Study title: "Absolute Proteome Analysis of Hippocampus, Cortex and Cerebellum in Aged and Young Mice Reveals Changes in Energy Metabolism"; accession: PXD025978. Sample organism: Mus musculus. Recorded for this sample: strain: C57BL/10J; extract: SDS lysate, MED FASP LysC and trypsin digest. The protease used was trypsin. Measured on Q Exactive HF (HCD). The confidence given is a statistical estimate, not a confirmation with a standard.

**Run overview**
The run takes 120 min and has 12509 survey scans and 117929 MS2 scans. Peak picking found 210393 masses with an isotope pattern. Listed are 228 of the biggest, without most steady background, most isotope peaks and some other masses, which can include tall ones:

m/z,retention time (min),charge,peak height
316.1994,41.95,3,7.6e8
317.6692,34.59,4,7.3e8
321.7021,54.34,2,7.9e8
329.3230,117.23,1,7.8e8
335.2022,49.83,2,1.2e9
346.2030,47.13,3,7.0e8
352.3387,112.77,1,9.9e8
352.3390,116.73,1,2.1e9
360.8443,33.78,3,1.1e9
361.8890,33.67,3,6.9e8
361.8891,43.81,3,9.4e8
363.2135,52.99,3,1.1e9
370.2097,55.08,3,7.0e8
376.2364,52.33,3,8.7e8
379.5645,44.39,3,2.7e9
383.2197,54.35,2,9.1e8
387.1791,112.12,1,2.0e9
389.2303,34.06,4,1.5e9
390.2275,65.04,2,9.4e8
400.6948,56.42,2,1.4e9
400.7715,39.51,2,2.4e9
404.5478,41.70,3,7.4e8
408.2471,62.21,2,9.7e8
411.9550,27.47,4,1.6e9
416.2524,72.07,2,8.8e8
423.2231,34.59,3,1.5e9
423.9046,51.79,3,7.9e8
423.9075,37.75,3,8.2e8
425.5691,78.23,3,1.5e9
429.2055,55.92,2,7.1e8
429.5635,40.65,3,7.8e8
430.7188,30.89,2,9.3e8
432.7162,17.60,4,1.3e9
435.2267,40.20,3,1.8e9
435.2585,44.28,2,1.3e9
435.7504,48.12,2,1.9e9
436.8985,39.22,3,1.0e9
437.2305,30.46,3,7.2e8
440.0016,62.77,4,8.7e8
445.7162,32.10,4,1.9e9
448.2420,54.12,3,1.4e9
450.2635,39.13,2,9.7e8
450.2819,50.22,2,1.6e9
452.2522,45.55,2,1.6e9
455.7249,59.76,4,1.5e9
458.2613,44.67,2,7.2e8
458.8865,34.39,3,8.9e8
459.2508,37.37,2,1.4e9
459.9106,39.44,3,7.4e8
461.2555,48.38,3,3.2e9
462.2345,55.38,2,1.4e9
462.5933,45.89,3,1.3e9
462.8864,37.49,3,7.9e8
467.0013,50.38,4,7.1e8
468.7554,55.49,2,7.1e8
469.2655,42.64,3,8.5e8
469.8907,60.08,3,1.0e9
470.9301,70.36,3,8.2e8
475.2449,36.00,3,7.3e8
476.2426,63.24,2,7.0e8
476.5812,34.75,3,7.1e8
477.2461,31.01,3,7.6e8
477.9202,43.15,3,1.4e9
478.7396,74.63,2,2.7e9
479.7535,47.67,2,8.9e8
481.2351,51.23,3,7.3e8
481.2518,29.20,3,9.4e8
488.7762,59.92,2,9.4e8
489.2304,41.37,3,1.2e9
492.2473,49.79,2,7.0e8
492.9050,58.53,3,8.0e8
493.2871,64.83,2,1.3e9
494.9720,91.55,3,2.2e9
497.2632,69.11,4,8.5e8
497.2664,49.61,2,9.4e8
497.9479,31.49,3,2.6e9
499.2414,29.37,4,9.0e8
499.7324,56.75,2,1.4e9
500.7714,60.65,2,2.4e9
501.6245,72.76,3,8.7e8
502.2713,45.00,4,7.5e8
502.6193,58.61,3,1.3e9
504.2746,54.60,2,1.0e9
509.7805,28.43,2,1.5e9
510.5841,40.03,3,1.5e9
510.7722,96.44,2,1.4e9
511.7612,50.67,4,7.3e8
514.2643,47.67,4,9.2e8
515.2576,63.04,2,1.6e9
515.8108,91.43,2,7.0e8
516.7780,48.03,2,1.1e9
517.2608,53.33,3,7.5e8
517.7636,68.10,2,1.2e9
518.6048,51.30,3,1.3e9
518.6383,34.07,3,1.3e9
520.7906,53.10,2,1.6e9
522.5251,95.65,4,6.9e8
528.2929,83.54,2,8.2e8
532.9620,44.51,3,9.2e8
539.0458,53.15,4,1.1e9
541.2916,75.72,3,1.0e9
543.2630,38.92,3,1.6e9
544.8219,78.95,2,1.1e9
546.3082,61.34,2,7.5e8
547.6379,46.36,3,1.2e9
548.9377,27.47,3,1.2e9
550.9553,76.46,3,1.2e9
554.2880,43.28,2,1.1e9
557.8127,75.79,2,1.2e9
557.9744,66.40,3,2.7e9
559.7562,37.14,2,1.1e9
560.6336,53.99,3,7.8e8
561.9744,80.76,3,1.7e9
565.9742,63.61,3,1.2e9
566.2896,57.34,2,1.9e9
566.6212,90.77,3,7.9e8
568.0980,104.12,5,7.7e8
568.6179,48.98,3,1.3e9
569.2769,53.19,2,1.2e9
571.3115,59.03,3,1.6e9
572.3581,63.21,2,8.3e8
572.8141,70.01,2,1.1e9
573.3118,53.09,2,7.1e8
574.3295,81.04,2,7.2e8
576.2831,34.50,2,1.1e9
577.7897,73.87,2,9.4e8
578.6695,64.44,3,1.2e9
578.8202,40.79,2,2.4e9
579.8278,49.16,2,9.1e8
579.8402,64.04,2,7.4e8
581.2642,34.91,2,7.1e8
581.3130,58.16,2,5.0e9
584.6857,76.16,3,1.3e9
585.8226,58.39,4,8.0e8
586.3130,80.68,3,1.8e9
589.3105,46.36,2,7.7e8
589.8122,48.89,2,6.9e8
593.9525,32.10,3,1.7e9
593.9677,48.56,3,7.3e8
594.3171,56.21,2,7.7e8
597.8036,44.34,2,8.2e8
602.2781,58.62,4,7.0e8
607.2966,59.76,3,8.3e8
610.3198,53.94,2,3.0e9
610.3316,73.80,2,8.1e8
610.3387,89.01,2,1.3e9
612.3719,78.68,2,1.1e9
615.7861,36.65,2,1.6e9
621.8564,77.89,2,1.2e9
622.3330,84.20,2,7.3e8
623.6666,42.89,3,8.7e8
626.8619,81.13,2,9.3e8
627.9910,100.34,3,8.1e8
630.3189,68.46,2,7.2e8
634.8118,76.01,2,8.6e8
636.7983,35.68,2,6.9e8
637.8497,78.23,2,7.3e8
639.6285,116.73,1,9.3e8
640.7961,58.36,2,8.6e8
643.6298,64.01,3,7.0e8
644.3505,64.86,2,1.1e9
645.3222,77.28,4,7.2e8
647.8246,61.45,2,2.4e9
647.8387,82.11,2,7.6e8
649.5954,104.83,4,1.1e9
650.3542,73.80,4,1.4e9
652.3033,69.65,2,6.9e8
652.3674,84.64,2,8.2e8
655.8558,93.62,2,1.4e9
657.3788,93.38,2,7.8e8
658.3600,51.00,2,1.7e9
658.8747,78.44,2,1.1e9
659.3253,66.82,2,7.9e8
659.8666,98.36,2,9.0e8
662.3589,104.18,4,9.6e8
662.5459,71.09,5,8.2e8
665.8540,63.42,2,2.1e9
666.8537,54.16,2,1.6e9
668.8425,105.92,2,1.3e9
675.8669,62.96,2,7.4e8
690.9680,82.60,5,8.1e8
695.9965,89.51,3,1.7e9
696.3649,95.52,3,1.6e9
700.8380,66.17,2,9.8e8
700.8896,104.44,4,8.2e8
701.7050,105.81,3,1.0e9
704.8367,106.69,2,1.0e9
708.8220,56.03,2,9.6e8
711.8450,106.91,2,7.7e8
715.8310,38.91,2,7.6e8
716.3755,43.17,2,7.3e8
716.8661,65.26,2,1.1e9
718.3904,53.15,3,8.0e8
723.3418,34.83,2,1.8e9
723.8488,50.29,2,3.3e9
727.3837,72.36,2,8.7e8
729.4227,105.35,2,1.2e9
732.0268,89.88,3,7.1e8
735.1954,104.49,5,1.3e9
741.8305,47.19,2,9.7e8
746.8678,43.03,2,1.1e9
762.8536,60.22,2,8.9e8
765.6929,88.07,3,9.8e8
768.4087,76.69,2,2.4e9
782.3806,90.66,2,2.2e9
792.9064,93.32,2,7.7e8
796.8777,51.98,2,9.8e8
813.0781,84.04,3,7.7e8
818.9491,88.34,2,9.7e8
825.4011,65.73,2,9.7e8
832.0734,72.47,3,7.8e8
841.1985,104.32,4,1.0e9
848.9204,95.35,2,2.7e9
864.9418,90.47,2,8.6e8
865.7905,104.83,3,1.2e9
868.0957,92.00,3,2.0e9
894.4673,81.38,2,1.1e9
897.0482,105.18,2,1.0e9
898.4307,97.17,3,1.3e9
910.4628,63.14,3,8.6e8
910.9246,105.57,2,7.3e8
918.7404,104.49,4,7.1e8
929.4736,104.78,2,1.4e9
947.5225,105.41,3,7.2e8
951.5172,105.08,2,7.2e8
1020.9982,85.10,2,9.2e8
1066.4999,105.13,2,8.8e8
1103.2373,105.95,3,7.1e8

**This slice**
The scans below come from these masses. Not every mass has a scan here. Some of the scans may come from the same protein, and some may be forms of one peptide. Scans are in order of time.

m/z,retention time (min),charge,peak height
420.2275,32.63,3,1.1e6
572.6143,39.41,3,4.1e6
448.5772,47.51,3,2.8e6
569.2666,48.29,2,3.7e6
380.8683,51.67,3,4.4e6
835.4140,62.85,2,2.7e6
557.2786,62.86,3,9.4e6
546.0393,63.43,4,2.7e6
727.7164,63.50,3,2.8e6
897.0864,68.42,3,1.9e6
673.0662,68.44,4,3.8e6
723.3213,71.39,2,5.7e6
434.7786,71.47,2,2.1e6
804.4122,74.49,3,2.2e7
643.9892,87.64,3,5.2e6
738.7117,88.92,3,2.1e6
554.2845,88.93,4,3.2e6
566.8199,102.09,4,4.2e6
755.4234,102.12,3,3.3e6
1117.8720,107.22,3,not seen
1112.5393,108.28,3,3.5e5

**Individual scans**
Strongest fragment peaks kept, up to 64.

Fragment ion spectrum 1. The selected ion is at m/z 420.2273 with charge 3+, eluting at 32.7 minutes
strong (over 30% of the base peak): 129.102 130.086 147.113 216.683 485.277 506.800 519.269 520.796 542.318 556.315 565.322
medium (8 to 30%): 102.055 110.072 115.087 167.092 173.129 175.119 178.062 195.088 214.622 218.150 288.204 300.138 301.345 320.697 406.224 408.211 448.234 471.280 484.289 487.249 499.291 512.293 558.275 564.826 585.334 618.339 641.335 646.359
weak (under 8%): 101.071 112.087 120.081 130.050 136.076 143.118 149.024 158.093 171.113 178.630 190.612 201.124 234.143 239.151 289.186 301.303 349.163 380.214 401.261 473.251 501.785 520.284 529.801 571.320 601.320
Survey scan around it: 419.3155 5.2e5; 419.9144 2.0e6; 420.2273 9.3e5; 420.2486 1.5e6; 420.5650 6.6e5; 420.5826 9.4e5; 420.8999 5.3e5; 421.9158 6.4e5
Interpreted peaks: 175.12 y(1), 349.16 y(3), 448.23 y(4), 519.27 y(5), 618.34 y(6), 512.29 b(4), 641.34 b(5), 406.22 b(7)++, 158.09 y(1)-NH3, 601.32 y(6)-NH3, 101.07 imm(Q), 102.06 imm(E), 112.09 imm(R-NH3)
Possible identities: {"RLNQEVAVCAR": "90%"}

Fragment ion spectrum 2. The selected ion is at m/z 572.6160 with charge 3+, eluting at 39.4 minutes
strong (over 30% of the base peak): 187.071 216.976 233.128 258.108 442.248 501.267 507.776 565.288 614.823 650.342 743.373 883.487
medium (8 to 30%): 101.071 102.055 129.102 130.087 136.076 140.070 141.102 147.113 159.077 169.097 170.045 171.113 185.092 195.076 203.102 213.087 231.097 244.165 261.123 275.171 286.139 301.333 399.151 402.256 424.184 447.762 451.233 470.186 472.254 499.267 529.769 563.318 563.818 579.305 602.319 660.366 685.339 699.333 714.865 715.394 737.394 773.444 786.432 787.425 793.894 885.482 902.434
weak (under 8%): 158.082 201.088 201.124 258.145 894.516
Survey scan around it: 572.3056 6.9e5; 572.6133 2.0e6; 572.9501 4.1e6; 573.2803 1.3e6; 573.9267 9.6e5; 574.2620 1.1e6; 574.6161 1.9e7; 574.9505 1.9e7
Interpreted peaks: 402.26 y(3), 451.23 y(10)++, 507.78 y(11)++, 565.29 y(12)++, 614.82 y(13)++, 650.34 y(14)++, 714.87 y(15)++, 743.37 y(16)++, 793.89 y(17)++, 231.10 b(2), 685.34 y(7)-NH3, 213.09 b(2)-H2O, 399.15 b(4)-H2O, 470.19 b(5)-H2O, 102.06 a(1), 203.10 a(2), 159.08 TG internal, 171.11 AV internal, 187.07 GE internal, 201.09 EA internal, 258.11 GEA internal, 286.14 AVD internal
Possible identities: {"ETGEAVDLGAAGAGDRRA": "99%"}

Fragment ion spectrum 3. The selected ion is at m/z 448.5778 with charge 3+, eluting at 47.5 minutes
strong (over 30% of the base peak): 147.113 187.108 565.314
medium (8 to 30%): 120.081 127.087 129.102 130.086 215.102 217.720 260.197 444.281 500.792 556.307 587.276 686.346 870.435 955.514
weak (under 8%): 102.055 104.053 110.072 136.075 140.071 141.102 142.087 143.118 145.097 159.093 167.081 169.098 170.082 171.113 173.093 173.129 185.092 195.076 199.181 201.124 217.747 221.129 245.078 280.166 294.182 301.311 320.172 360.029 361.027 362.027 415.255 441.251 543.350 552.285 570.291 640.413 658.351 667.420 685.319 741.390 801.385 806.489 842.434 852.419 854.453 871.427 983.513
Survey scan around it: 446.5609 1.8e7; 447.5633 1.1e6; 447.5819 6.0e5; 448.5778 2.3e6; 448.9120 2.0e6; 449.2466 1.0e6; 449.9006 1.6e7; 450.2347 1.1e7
Interpreted peaks: 147.11 y(1), 260.20 y(2), 444.28 y(4), 543.35 y(5), 500.79 y(9)++, 565.31 y(10)++, 215.10 b(2), 129.10 y(1)-H2O, 130.09 y(1)-NH3, 556.31 y(10)-H2O++, 187.11 a(2), 167.08 PS-H2O internal, 173.13 SL-CO internal, 185.09 PS internal, 201.12 SL internal, 102.06 imm(E)
Possible identities: {"DVEARTEVPSLK": "99%"}

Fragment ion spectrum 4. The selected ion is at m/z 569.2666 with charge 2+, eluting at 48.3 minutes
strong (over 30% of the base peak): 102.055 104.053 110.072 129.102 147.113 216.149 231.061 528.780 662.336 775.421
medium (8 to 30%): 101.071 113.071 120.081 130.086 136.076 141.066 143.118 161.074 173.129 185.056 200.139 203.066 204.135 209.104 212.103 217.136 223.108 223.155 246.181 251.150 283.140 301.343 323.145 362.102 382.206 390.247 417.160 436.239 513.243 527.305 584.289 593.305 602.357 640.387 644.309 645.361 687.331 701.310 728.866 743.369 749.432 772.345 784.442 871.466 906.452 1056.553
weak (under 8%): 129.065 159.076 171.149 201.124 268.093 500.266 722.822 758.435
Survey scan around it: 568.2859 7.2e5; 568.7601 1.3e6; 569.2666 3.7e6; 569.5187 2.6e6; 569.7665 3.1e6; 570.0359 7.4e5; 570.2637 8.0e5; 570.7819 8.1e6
Interpreted peaks: 147.11 y(1), 246.18 y(2), 662.34 y(6), 775.42 y(7), 906.45 y(8), 231.06 b(2), 362.10 b(3), 129.10 y(1)-H2O, 130.09 y(1)-NH3, 203.07 a(2), 417.16 GTEE internal, 102.06 imm(E), 104.05 imm(M)
Possible identities: {"DDMLGTEEVK with an M+1 precursor": "90%"}

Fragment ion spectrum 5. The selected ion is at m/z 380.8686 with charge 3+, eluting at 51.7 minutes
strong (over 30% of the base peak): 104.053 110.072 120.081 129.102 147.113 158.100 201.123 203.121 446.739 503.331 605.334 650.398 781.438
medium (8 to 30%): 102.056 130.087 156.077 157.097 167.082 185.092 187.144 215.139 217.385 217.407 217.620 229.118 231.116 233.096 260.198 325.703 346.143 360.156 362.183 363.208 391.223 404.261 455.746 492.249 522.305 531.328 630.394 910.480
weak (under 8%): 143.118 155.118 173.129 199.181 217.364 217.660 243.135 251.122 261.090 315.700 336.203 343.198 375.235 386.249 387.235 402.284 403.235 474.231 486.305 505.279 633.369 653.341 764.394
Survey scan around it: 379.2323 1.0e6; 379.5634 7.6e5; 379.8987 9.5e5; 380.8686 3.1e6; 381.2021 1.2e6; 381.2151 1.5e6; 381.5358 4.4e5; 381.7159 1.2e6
Interpreted peaks: 147.11 y(1), 404.26 y(3), 503.33 y(4), 650.40 y(5), 325.70 y(5)++, 781.44 y(6), 391.22 y(6)++, 910.48 y(7), 455.75 y(7)++, 505.28 y(8)++, 231.12 b(2), 360.16 b(3), 129.10 y(1)-H2O, 130.09 y(1)-NH3, 386.25 y(3)-H2O, 387.24 y(3)-NH3, 486.31 y(4)-NH3, 633.37 y(5)-NH3, 446.74 y(7)-H2O++, 203.12 a(2), 201.12 VE-CO internal, 229.12 VE internal, 233.10 EM-CO internal, 261.09 EM internal, 102.06 imm(E), 104.05 imm(M), 120.08 imm(F)
Possible identities: {"MVEMFVRTK": "99%"}

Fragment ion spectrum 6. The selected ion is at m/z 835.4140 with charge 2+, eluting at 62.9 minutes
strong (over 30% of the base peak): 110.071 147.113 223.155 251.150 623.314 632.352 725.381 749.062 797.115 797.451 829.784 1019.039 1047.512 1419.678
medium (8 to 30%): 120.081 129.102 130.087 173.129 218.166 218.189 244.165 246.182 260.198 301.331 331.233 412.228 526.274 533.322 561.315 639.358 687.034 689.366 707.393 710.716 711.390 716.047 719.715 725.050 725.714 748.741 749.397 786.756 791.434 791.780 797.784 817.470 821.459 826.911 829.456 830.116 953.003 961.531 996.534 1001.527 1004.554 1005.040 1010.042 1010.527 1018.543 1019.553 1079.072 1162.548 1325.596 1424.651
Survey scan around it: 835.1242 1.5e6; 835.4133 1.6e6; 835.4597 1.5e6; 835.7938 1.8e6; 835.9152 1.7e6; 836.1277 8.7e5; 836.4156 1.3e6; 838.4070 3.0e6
Interpreted peaks: 147.11 y(1), 246.18 y(2), 1047.51 y(10), 1162.55 y(11), 1419.68 y(14), 251.15 b(2), 623.31 b(6), 1424.65 b(14), 129.10 y(1)-H2O, 130.09 y(1)-NH3, 223.16 a(2), 826.91 precursor-NH3++, 110.07 imm(H)
Possible identities: {"HIGSIDPNCSVSDVVK": "90%"}

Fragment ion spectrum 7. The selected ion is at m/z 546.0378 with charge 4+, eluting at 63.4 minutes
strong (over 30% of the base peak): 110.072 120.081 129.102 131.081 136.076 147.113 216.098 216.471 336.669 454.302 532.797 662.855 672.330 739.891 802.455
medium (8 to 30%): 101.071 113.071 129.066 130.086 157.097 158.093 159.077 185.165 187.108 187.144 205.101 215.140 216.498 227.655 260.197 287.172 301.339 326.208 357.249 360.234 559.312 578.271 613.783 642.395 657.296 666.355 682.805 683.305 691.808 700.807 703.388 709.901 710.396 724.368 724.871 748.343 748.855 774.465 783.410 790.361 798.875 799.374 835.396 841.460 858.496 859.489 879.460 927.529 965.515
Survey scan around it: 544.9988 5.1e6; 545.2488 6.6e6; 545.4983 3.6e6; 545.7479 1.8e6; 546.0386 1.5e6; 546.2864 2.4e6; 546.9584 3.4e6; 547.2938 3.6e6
Interpreted peaks: 147.11 y(1), 260.20 y(2), 357.25 y(3), 454.30 y(4), 227.66 y(4)++, 613.78 b(11)++, 657.30 b(12)++, 700.81 b(13)++, 129.10 y(1)-H2O, 130.09 y(1)-NH3, 326.21 y(6)-NH3++, 691.81 b(13)-H2O++, 748.34 b(14)-H2O++, 798.88 b(15)-H2O++, 799.37 b(15)-NH3++, 158.09 a(2), 110.07 imm(H)
Possible identities: {"NAMRATVESHESSLTLPPIK": "90%"}

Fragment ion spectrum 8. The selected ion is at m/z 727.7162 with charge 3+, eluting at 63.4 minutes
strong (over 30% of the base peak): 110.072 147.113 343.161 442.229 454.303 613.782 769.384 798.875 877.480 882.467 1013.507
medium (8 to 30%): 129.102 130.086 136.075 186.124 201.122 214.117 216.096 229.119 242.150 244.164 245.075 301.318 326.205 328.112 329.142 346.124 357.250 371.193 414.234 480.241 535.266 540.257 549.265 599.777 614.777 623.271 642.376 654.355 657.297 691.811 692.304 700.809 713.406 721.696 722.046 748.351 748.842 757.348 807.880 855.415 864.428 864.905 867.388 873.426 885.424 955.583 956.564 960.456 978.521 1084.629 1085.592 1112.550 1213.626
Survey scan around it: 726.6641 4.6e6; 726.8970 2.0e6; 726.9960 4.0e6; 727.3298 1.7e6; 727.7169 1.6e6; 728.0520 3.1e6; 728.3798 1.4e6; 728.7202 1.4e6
The same neutral mass as scan 7, in a different charge state and at about the same time. Shared peaks include that scan's b(11)++, b(12)++, b(13)++, y(1), y(3) and y(4).
Interpreted peaks: 147.11 y(1), 357.25 y(3), 454.30 y(4), 955.58 y(9), 1084.63 y(10), 873.43 b(8), 960.46 b(9), 549.27 b(10)++, 613.78 b(11)++, 657.30 b(12)++, 700.81 b(13)++, 757.35 b(14)++, 807.88 b(15)++, 864.43 b(16)++, 129.10 y(1)-H2O, 130.09 y(1)-NH3, 326.21 y(6)-NH3++, 855.42 b(8)-H2O, 540.26 b(10)-H2O++, 691.81 b(13)-H2O++, 692.30 b(13)-NH3++, 748.35 b(14)-H2O++, 748.84 b(14)-NH3++, 798.88 b(15)-H2O++, 722.05 precursor-NH3+++, 201.12 TV internal, 110.07 imm(H)
Possible identities: {"NAMRATVESHESSLTLPPIK": "99%"}
Further peaks fit a co-eluting peptide: LDNVMLDAEGHIK, 2+, precursor 727.87. Ions: 229.12 b(2), 343.16 b(3), 442.23 b(4), 654.36 y(6), 769.38 y(7), 882.47 y(8), 1013.51 y(9)

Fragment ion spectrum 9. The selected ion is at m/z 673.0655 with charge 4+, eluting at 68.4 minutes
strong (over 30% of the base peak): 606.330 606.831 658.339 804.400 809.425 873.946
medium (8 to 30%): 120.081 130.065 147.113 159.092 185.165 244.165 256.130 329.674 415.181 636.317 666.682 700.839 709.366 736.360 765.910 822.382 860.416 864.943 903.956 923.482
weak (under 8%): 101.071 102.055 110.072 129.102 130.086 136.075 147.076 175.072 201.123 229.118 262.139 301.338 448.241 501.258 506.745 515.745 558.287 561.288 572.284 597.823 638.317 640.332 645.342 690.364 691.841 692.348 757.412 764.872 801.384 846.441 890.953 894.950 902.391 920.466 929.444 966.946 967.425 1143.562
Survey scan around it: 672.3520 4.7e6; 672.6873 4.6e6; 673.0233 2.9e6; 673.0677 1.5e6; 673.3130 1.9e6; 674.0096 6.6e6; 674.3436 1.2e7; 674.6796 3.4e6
Interpreted peaks: 147.11 y(1), 244.17 y(2), 561.29 y(5), 658.34 y(6), 329.67 y(6)++, 757.41 y(7), 860.42 y(8), 501.26 b(4), 638.32 b(5), 801.38 b(6), 929.44 b(7), 515.75 b(8)++, 1143.56 b(9), 572.28 b(9)++, 636.32 b(10)++, 700.84 b(11)++, 736.36 b(12)++, 764.87 b(13)++, 822.38 b(14)++, 129.10 y(1)-H2O, 130.09 y(1)-NH3, 229.12 y(4)-NH3++, 640.33 y(6)-H2O, 506.75 b(8)-H2O++, 691.84 b(11)-H2O++, 415.18 PSTE internal, 101.07 imm(Q), 102.06 imm(E), 110.07 imm(H), 136.08 imm(Y), 159.09 imm(W), 692.35 b(11)-H2O++ isotope
Possible identities: {"SAWRHYQTIQEAGDWCVPSTEPK": "99%"}

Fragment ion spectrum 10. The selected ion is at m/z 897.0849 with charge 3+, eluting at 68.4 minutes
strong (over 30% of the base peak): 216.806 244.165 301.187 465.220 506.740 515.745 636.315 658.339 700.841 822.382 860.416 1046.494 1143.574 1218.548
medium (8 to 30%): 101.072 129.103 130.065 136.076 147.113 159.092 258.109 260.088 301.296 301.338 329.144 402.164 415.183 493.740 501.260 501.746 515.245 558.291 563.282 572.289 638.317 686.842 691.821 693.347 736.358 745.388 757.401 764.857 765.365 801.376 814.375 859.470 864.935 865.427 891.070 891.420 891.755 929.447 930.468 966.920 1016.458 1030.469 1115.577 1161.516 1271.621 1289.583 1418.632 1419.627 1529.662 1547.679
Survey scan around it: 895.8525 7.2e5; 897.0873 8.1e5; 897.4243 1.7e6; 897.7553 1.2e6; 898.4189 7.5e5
Same neutral mass as scan 9, in a different charge state and at about the same time. Shared peaks include scan 9's b(12)++, b(13)++, b(14)++, y(1), y(2), y(6), y(7) and y(8).
Interpreted peaks: 147.11 y(1), 244.17 y(2), 658.34 y(6), 757.40 y(7), 860.42 y(8), 1046.49 y(9), 1161.52 y(10), 1218.55 y(11), 1289.58 y(12), 1418.63 y(13), 501.26 b(4), 638.32 b(5), 801.38 b(6), 929.45 b(7), 465.22 b(7)++, 1030.47 b(8), 515.75 b(8)++, 1143.57 b(9), 572.29 b(9)++, 1271.62 b(10), 636.32 b(10)++, 700.84 b(11)++, 736.36 b(12)++, 764.86 b(13)++, 822.38 b(14)++, 966.92 b(16)++, 1016.46 b(17)++, 129.10 y(1)-H2O, 515.25 y(9)-NH3++, 1529.66 y(14)-NH3, 506.74 b(8)-H2O++, 563.28 b(9)-H2O++, 691.82 b(11)-H2O++, 1115.58 a(9), 891.07 precursor-H2O+++, 891.42 precursor-NH3+++, 258.11 QE internal, 329.14 QEA internal, 415.18 PSTE internal, 101.07 imm(Q), 136.08 imm(Y), 159.09 imm(W), 765.37 b(13)++ isotope, 891.76 precursor-NH3+++ isotope, 1419.63 y(13) isotope
Possible identities: {"SAWRHYQTIQEAGDWCVPSTEPK": "99%"}

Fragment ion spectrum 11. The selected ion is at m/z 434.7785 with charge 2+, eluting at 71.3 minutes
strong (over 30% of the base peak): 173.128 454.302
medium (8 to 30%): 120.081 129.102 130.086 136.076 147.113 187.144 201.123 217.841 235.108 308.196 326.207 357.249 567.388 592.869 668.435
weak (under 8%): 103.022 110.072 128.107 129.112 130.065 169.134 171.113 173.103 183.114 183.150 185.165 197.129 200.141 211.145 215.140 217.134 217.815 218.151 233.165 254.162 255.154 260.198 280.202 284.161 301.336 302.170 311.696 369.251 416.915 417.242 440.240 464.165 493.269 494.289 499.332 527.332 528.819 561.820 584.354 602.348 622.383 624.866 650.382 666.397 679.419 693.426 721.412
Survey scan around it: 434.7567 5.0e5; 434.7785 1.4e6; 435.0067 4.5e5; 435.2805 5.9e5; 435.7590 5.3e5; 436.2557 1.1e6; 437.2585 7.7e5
Compared with scan 7, this peptide measures about 1312.58 Da lighter. The peaks in common include that scan's y(1), y(2), y(3) and y(4).
Interpreted peaks: 147.11 y(1), 260.20 y(2), 357.25 y(3), 454.30 y(4), 567.39 y(5), 668.44 y(6), 201.12 b(2), 302.17 b(3), 129.10 y(1)-H2O, 130.09 y(1)-NH3, 326.21 y(6)-NH3++, 183.11 b(2)-H2O, 284.16 b(3)-H2O, 173.13 a(2), 183.15 LP-CO internal, 187.14 LT-CO internal, 197.13 LT-H2O internal, 211.15 LP internal, 215.14 LT internal, 308.20 LPP internal
Possible identities: {"SLTLPPIK": "99%"}

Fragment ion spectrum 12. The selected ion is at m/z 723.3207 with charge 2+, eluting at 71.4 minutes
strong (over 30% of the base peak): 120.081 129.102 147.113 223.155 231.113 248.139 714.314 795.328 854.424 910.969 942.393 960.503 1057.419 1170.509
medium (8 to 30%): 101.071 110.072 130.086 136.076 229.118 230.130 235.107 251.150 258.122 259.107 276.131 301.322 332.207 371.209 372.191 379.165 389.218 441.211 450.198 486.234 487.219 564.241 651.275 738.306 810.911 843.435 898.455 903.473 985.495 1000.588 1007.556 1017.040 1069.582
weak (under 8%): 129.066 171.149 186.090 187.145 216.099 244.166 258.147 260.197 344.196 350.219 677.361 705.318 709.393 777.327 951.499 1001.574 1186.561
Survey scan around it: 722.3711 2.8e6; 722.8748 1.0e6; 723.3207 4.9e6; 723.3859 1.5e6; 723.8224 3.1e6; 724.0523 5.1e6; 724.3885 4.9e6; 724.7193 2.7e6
Interpreted peaks: 147.11 y(1), 379.17 y(3), 450.20 y(4), 564.24 y(5), 651.28 y(6), 738.31 y(7), 795.33 y(8), 942.39 y(9), 1057.42 y(10), 276.13 b(2), 389.22 b(3), 129.10 y(1)-H2O, 130.09 y(1)-NH3, 258.15 y(2)-H2O, 777.33 y(8)-H2O, 258.12 b(2)-H2O, 259.11 b(2)-NH3, 371.21 b(3)-H2O, 372.19 b(3)-NH3, 486.23 b(4)-H2O, 487.22 b(4)-NH3, 101.07 a(1), 248.14 a(2), 714.31 precursor-H2O++, 229.12 LD internal, 120.08 imm(F)
Possible identities: {"QFLDFGSSNACEK": "99%"}

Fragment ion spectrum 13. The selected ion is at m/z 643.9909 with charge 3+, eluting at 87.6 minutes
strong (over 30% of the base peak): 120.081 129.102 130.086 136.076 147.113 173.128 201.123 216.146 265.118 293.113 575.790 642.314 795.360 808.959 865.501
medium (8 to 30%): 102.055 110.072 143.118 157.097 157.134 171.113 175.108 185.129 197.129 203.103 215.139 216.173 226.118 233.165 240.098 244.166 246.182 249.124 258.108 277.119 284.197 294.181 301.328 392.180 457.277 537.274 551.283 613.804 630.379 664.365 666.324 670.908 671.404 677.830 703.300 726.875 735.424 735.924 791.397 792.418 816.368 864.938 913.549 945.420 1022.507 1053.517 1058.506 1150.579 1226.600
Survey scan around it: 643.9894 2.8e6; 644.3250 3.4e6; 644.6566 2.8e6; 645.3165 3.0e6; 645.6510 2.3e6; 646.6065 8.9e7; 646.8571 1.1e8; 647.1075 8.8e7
Interpreted peaks: 147.11 y(1), 703.30 y(6), 945.42 y(8), 1058.51 y(9), 1226.60 y(11), 613.80 y(11)++, 642.31 y(12)++, 677.83 y(13)++, 293.11 b(2), 392.18 b(3), 791.40 b(15)++, 129.10 y(1)-H2O, 130.09 y(1)-NH3, 201.12 y(2)-NH3, 265.12 a(2), 226.12 AGP internal, 284.20 VAL internal, 102.06 imm(E), 110.07 imm(H), 136.08 imm(Y)
Possible identities: {"YEVALAGPALELHNCMAK": "99%"}

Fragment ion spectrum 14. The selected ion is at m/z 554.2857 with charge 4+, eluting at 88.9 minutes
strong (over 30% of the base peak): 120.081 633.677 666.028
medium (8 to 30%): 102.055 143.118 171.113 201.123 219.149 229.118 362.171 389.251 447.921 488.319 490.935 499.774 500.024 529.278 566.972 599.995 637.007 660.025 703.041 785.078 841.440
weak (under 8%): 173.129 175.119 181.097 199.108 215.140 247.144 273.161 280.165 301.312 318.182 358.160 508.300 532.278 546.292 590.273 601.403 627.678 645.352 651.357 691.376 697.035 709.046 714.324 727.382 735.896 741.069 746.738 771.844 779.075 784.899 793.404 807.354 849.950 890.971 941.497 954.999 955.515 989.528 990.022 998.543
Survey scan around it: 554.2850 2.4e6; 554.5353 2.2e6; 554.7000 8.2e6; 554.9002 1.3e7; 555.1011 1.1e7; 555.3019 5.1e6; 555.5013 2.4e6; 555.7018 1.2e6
Interpreted peaks: 175.12 y(1), 389.25 y(3), 488.32 y(4), 601.40 y(5), 590.27 b(10)++, 714.32 b(12)++, 771.84 b(13)++, 102.06 imm(E), 120.08 imm(F)
Possible identities: {"DPEDHRTLSQFTDALVTIR": "90%"}

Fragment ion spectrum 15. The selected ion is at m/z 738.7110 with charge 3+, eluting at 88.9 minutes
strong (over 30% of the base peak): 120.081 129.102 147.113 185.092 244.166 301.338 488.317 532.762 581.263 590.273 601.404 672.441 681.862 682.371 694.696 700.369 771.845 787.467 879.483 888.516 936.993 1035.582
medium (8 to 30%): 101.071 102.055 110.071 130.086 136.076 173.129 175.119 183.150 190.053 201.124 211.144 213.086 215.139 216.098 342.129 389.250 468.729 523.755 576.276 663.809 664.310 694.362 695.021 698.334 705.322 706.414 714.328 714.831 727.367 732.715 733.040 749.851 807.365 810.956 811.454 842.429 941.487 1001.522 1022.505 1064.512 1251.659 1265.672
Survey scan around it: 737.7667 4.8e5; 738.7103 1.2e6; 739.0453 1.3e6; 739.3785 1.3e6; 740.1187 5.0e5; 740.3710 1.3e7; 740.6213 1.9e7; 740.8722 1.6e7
The same neutral mass as scan 14, in a different charge state and at about the same time. The peaks in common include scan 14's b(10)++, b(12)++, b(13)++, y(1), y(3), y(4) and y(5).
Interpreted peaks: 175.12 y(1), 389.25 y(3), 488.32 y(4), 601.40 y(5), 672.44 y(6), 787.47 y(7), 888.52 y(8), 1035.58 y(9), 810.96 y(14)++, 879.48 y(15)++, 936.99 y(16)++, 1001.52 y(17)++, 700.37 y(18)+++, 213.09 b(2), 342.13 b(3), 590.27 b(10)++, 663.81 b(11)++, 714.33 b(12)++, 771.85 b(13)++, 807.37 b(14)++, 581.26 b(10)-H2O++, 705.32 b(12)-H2O++, 185.09 a(2), 732.72 precursor-H2O+++, 733.04 precursor-NH3+++, 173.13 LS-CO internal, 201.12 LS internal, 215.14 TL internal, 216.10 SQ internal, 101.07 imm(Q), 102.06 imm(E), 110.07 imm(H), 120.08 imm(F), 664.31 b(11)++ isotope, 714.83 b(12)++ isotope, 811.45 y(14)++ isotope
Possible identities: {"DPEDHRTLSQFTDALVTIR": "99%"}

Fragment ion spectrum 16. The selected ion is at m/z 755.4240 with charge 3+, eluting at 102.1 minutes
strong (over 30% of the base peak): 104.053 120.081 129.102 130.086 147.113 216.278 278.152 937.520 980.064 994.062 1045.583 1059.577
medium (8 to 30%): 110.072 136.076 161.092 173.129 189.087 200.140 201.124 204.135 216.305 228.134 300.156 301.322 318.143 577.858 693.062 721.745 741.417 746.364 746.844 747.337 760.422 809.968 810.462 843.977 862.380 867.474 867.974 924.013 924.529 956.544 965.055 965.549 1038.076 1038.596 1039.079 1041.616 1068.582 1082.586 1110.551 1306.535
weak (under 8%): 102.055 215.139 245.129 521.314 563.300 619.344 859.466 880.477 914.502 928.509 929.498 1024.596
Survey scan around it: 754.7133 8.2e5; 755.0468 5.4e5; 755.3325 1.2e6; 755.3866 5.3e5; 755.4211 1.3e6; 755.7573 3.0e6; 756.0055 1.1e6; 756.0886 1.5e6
Interpreted peaks: 147.11 y(1), 278.15 y(2), 1041.62 y(9), 521.31 y(9)++, 577.86 y(10)++, 965.06 y(16)++, 1038.60 y(17)++, 721.75 y(18)+++, 189.09 b(2), 1110.55 b(9), 937.52 b(16)++, 994.06 b(17)++, 1059.58 b(18)++, 129.10 y(1)-H2O, 130.09 y(1)-NH3, 1024.60 y(9)-NH3, 956.54 y(16)-NH3++, 318.14 b(3)-H2O, 928.51 b(16)-H2O++, 161.09 a(2), 200.14 NI-CO internal, 228.13 NI internal, 245.13 IM internal, 102.06 imm(E), 104.05 imm(M), 120.08 imm(F), 965.55 y(16)++ isotope
Possible identities: {"TSFTFLRQELPVRLANIMK": "90%"}

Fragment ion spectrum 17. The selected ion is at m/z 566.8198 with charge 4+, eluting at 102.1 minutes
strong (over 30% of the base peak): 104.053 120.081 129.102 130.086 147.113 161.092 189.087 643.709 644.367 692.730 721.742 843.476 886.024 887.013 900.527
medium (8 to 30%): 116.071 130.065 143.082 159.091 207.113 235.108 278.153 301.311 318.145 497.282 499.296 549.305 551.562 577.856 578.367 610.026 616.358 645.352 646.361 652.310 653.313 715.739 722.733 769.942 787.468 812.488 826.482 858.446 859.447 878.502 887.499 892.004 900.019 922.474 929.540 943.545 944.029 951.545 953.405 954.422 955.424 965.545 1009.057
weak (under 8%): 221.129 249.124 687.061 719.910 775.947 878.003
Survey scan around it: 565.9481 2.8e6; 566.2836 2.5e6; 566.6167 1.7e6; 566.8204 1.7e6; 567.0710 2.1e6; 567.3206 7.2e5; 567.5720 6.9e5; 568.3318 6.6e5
Same neutral mass as scan 16, at another charge and at about the same time. Recurring here: that scan's b(2), y(1), y(2), y(10)++ and y(18)+++.
Interpreted peaks: 147.11 y(1), 278.15 y(2), 577.86 y(10)++, 610.03 y(15)+++, 643.71 y(16)+++, 692.73 y(17)+++, 721.74 y(18)+++, 189.09 b(2), 129.10 y(1)-H2O, 130.09 y(1)-NH3, 775.95 y(13)-NH3++, 318.15 b(3)-H2O, 161.09 a(2), 207.11 SF-CO internal, 221.13 FT-CO internal, 235.11 SF internal, 249.12 FT internal, 104.05 imm(M), 120.08 imm(F)
Possible identities: {"TSFTFLRQELPVRLANIMK": "90%"}

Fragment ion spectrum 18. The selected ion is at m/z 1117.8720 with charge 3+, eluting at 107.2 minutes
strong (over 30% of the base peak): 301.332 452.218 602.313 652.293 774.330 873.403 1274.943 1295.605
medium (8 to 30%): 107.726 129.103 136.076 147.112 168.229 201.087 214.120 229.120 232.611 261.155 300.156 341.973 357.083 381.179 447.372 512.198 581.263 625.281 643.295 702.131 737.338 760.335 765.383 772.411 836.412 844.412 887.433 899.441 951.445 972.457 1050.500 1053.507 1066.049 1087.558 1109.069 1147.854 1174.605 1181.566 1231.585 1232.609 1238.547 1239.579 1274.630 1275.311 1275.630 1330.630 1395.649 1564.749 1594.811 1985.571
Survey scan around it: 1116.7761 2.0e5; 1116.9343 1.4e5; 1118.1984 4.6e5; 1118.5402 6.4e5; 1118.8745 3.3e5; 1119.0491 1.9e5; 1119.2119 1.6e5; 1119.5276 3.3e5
Interpreted peaks: 147.11 y(1), 381.18 y(3), 452.22 y(4), 581.26 y(5), 652.29 y(6), 765.38 y(7), 836.41 y(8), 951.45 y(9), 1050.50 y(10), 1181.57 y(11), 1295.61 y(13), 1564.75 y(16), 201.09 b(2), 300.16 b(3), 643.30 b(6), 774.33 b(7), 873.40 b(8), 1330.63 b(12), 129.10 y(1)-H2O, 1231.59 y(25)-NH3++, 512.20 b(5)-H2O, 625.28 b(6)-H2O, 214.12 VGG internal, 229.12 DI internal
Possible identities: {"EAVDDIMVTLNEAASEVGLVGGMVDAIAEAM(ox)SK": "99%"}

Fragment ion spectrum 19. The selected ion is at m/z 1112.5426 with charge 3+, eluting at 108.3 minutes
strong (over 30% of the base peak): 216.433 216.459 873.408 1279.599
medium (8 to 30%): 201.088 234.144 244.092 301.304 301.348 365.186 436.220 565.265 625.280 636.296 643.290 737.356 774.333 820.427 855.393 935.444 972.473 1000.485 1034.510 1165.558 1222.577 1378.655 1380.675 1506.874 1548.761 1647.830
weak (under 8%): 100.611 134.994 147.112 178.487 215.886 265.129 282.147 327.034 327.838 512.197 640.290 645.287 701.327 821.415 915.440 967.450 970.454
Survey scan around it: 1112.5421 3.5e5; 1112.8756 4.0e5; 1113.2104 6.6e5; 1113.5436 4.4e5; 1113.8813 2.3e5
Against scan 18, the neutral mass is about 15.99 Da lighter. The peaks in common include that scan's b(2), b(6), b(7), b(8) and y(1). Shifted by that mass: that scan's y(3) to 365.19, y(4) to 436.22, y(5) to 565.27, y(6) to 636.30, y(8) to 820.43.
Interpreted peaks: 147.11 y(1), 234.14 y(2), 365.19 y(3), 436.22 y(4), 565.27 y(5), 636.30 y(6), 820.43 y(8), 935.44 y(9), 1034.51 y(10), 1165.56 y(11), 1222.58 y(12), 1279.60 y(13), 1378.66 y(14), 1548.76 y(16), 1647.83 y(17), 201.09 b(2), 643.29 b(6), 774.33 b(7), 873.41 b(8), 282.15 b(3)-H2O, 512.20 b(5)-H2O, 625.28 b(6)-H2O, 855.39 b(8)-H2O, 244.09 NE internal
Possible identities: {"EAVDDIMVTLNEAASEVGLVGGMVDAIAEAMSK": "99%"}

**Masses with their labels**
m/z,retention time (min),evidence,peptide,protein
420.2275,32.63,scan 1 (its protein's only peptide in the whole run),RLNQEVAVCAR,Cox18 (rests on one peptide)
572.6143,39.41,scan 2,ETGEAVDLGAAGAGDRRA,Erich5
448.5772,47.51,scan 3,DVEARTEVPSLK,Erich5
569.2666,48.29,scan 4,DDMLGTEEVK with an M+1 precursor,Erich5
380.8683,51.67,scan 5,MVEMFVRTK,Babam1
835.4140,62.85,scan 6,HIGSIDPNCSVSDVVK,Pdk2
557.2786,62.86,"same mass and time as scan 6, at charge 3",HIGSIDPNCSVSDVVK,Pdk2
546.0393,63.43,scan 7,NAMRATVESHESSLTLPPIK,Pdk2
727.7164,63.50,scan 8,NAMRATVESHESSLTLPPIK,Pdk2
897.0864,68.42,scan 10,SAWRHYQTIQEAGDWCVPSTEPK,Pdk2
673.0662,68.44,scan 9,SAWRHYQTIQEAGDWCVPSTEPK,Pdk2
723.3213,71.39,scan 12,QFLDFGSSNACEK,Pdk2
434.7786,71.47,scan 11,SLTLPPIK,Pdk2
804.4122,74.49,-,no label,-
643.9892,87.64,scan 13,YEVALAGPALELHNCMAK,Babam1
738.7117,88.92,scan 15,DPEDHRTLSQFTDALVTIR,Pdk2
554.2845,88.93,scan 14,DPEDHRTLSQFTDALVTIR,Pdk2
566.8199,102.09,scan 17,TSFTFLRQELPVRLANIMK,Pdk2
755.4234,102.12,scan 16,TSFTFLRQELPVRLANIMK,Pdk2
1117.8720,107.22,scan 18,EAVDDIMVTLNEAASEVGLVGGMVDAIAEAM(ox)SK,Tln2
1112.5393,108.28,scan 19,EAVDDIMVTLNEAASEVGLVGGMVDAIAEAMSK,Tln2

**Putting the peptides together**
- Scans 2, 3 and 4: 3 peptides of Glutamate-rich protein 5 (Erich5, Q8K0S2). These scans cover residues 123-132, 134-145 and 345-362 of its 362 residues.
- Scans 5 and 13: 2 peptides of BRISC and BRCA1-A complex member 1 (Babam1, Q3UI43). These scans cover residues 131-139 and 284-301 of its 333 residues.
- Scans 6, 7, 8, 9, 10, 11, 12, 14, 15, 16 and 17: 7 peptides of [Pyruvate dehydrogenase (acetyl-transferring)] kinase isozyme 2, mitochondrial (Pdk2, Q9JK42). These scans cover residues 35-66, 102-120, 187-202, 255-274 and 377-399 of its 407 residues.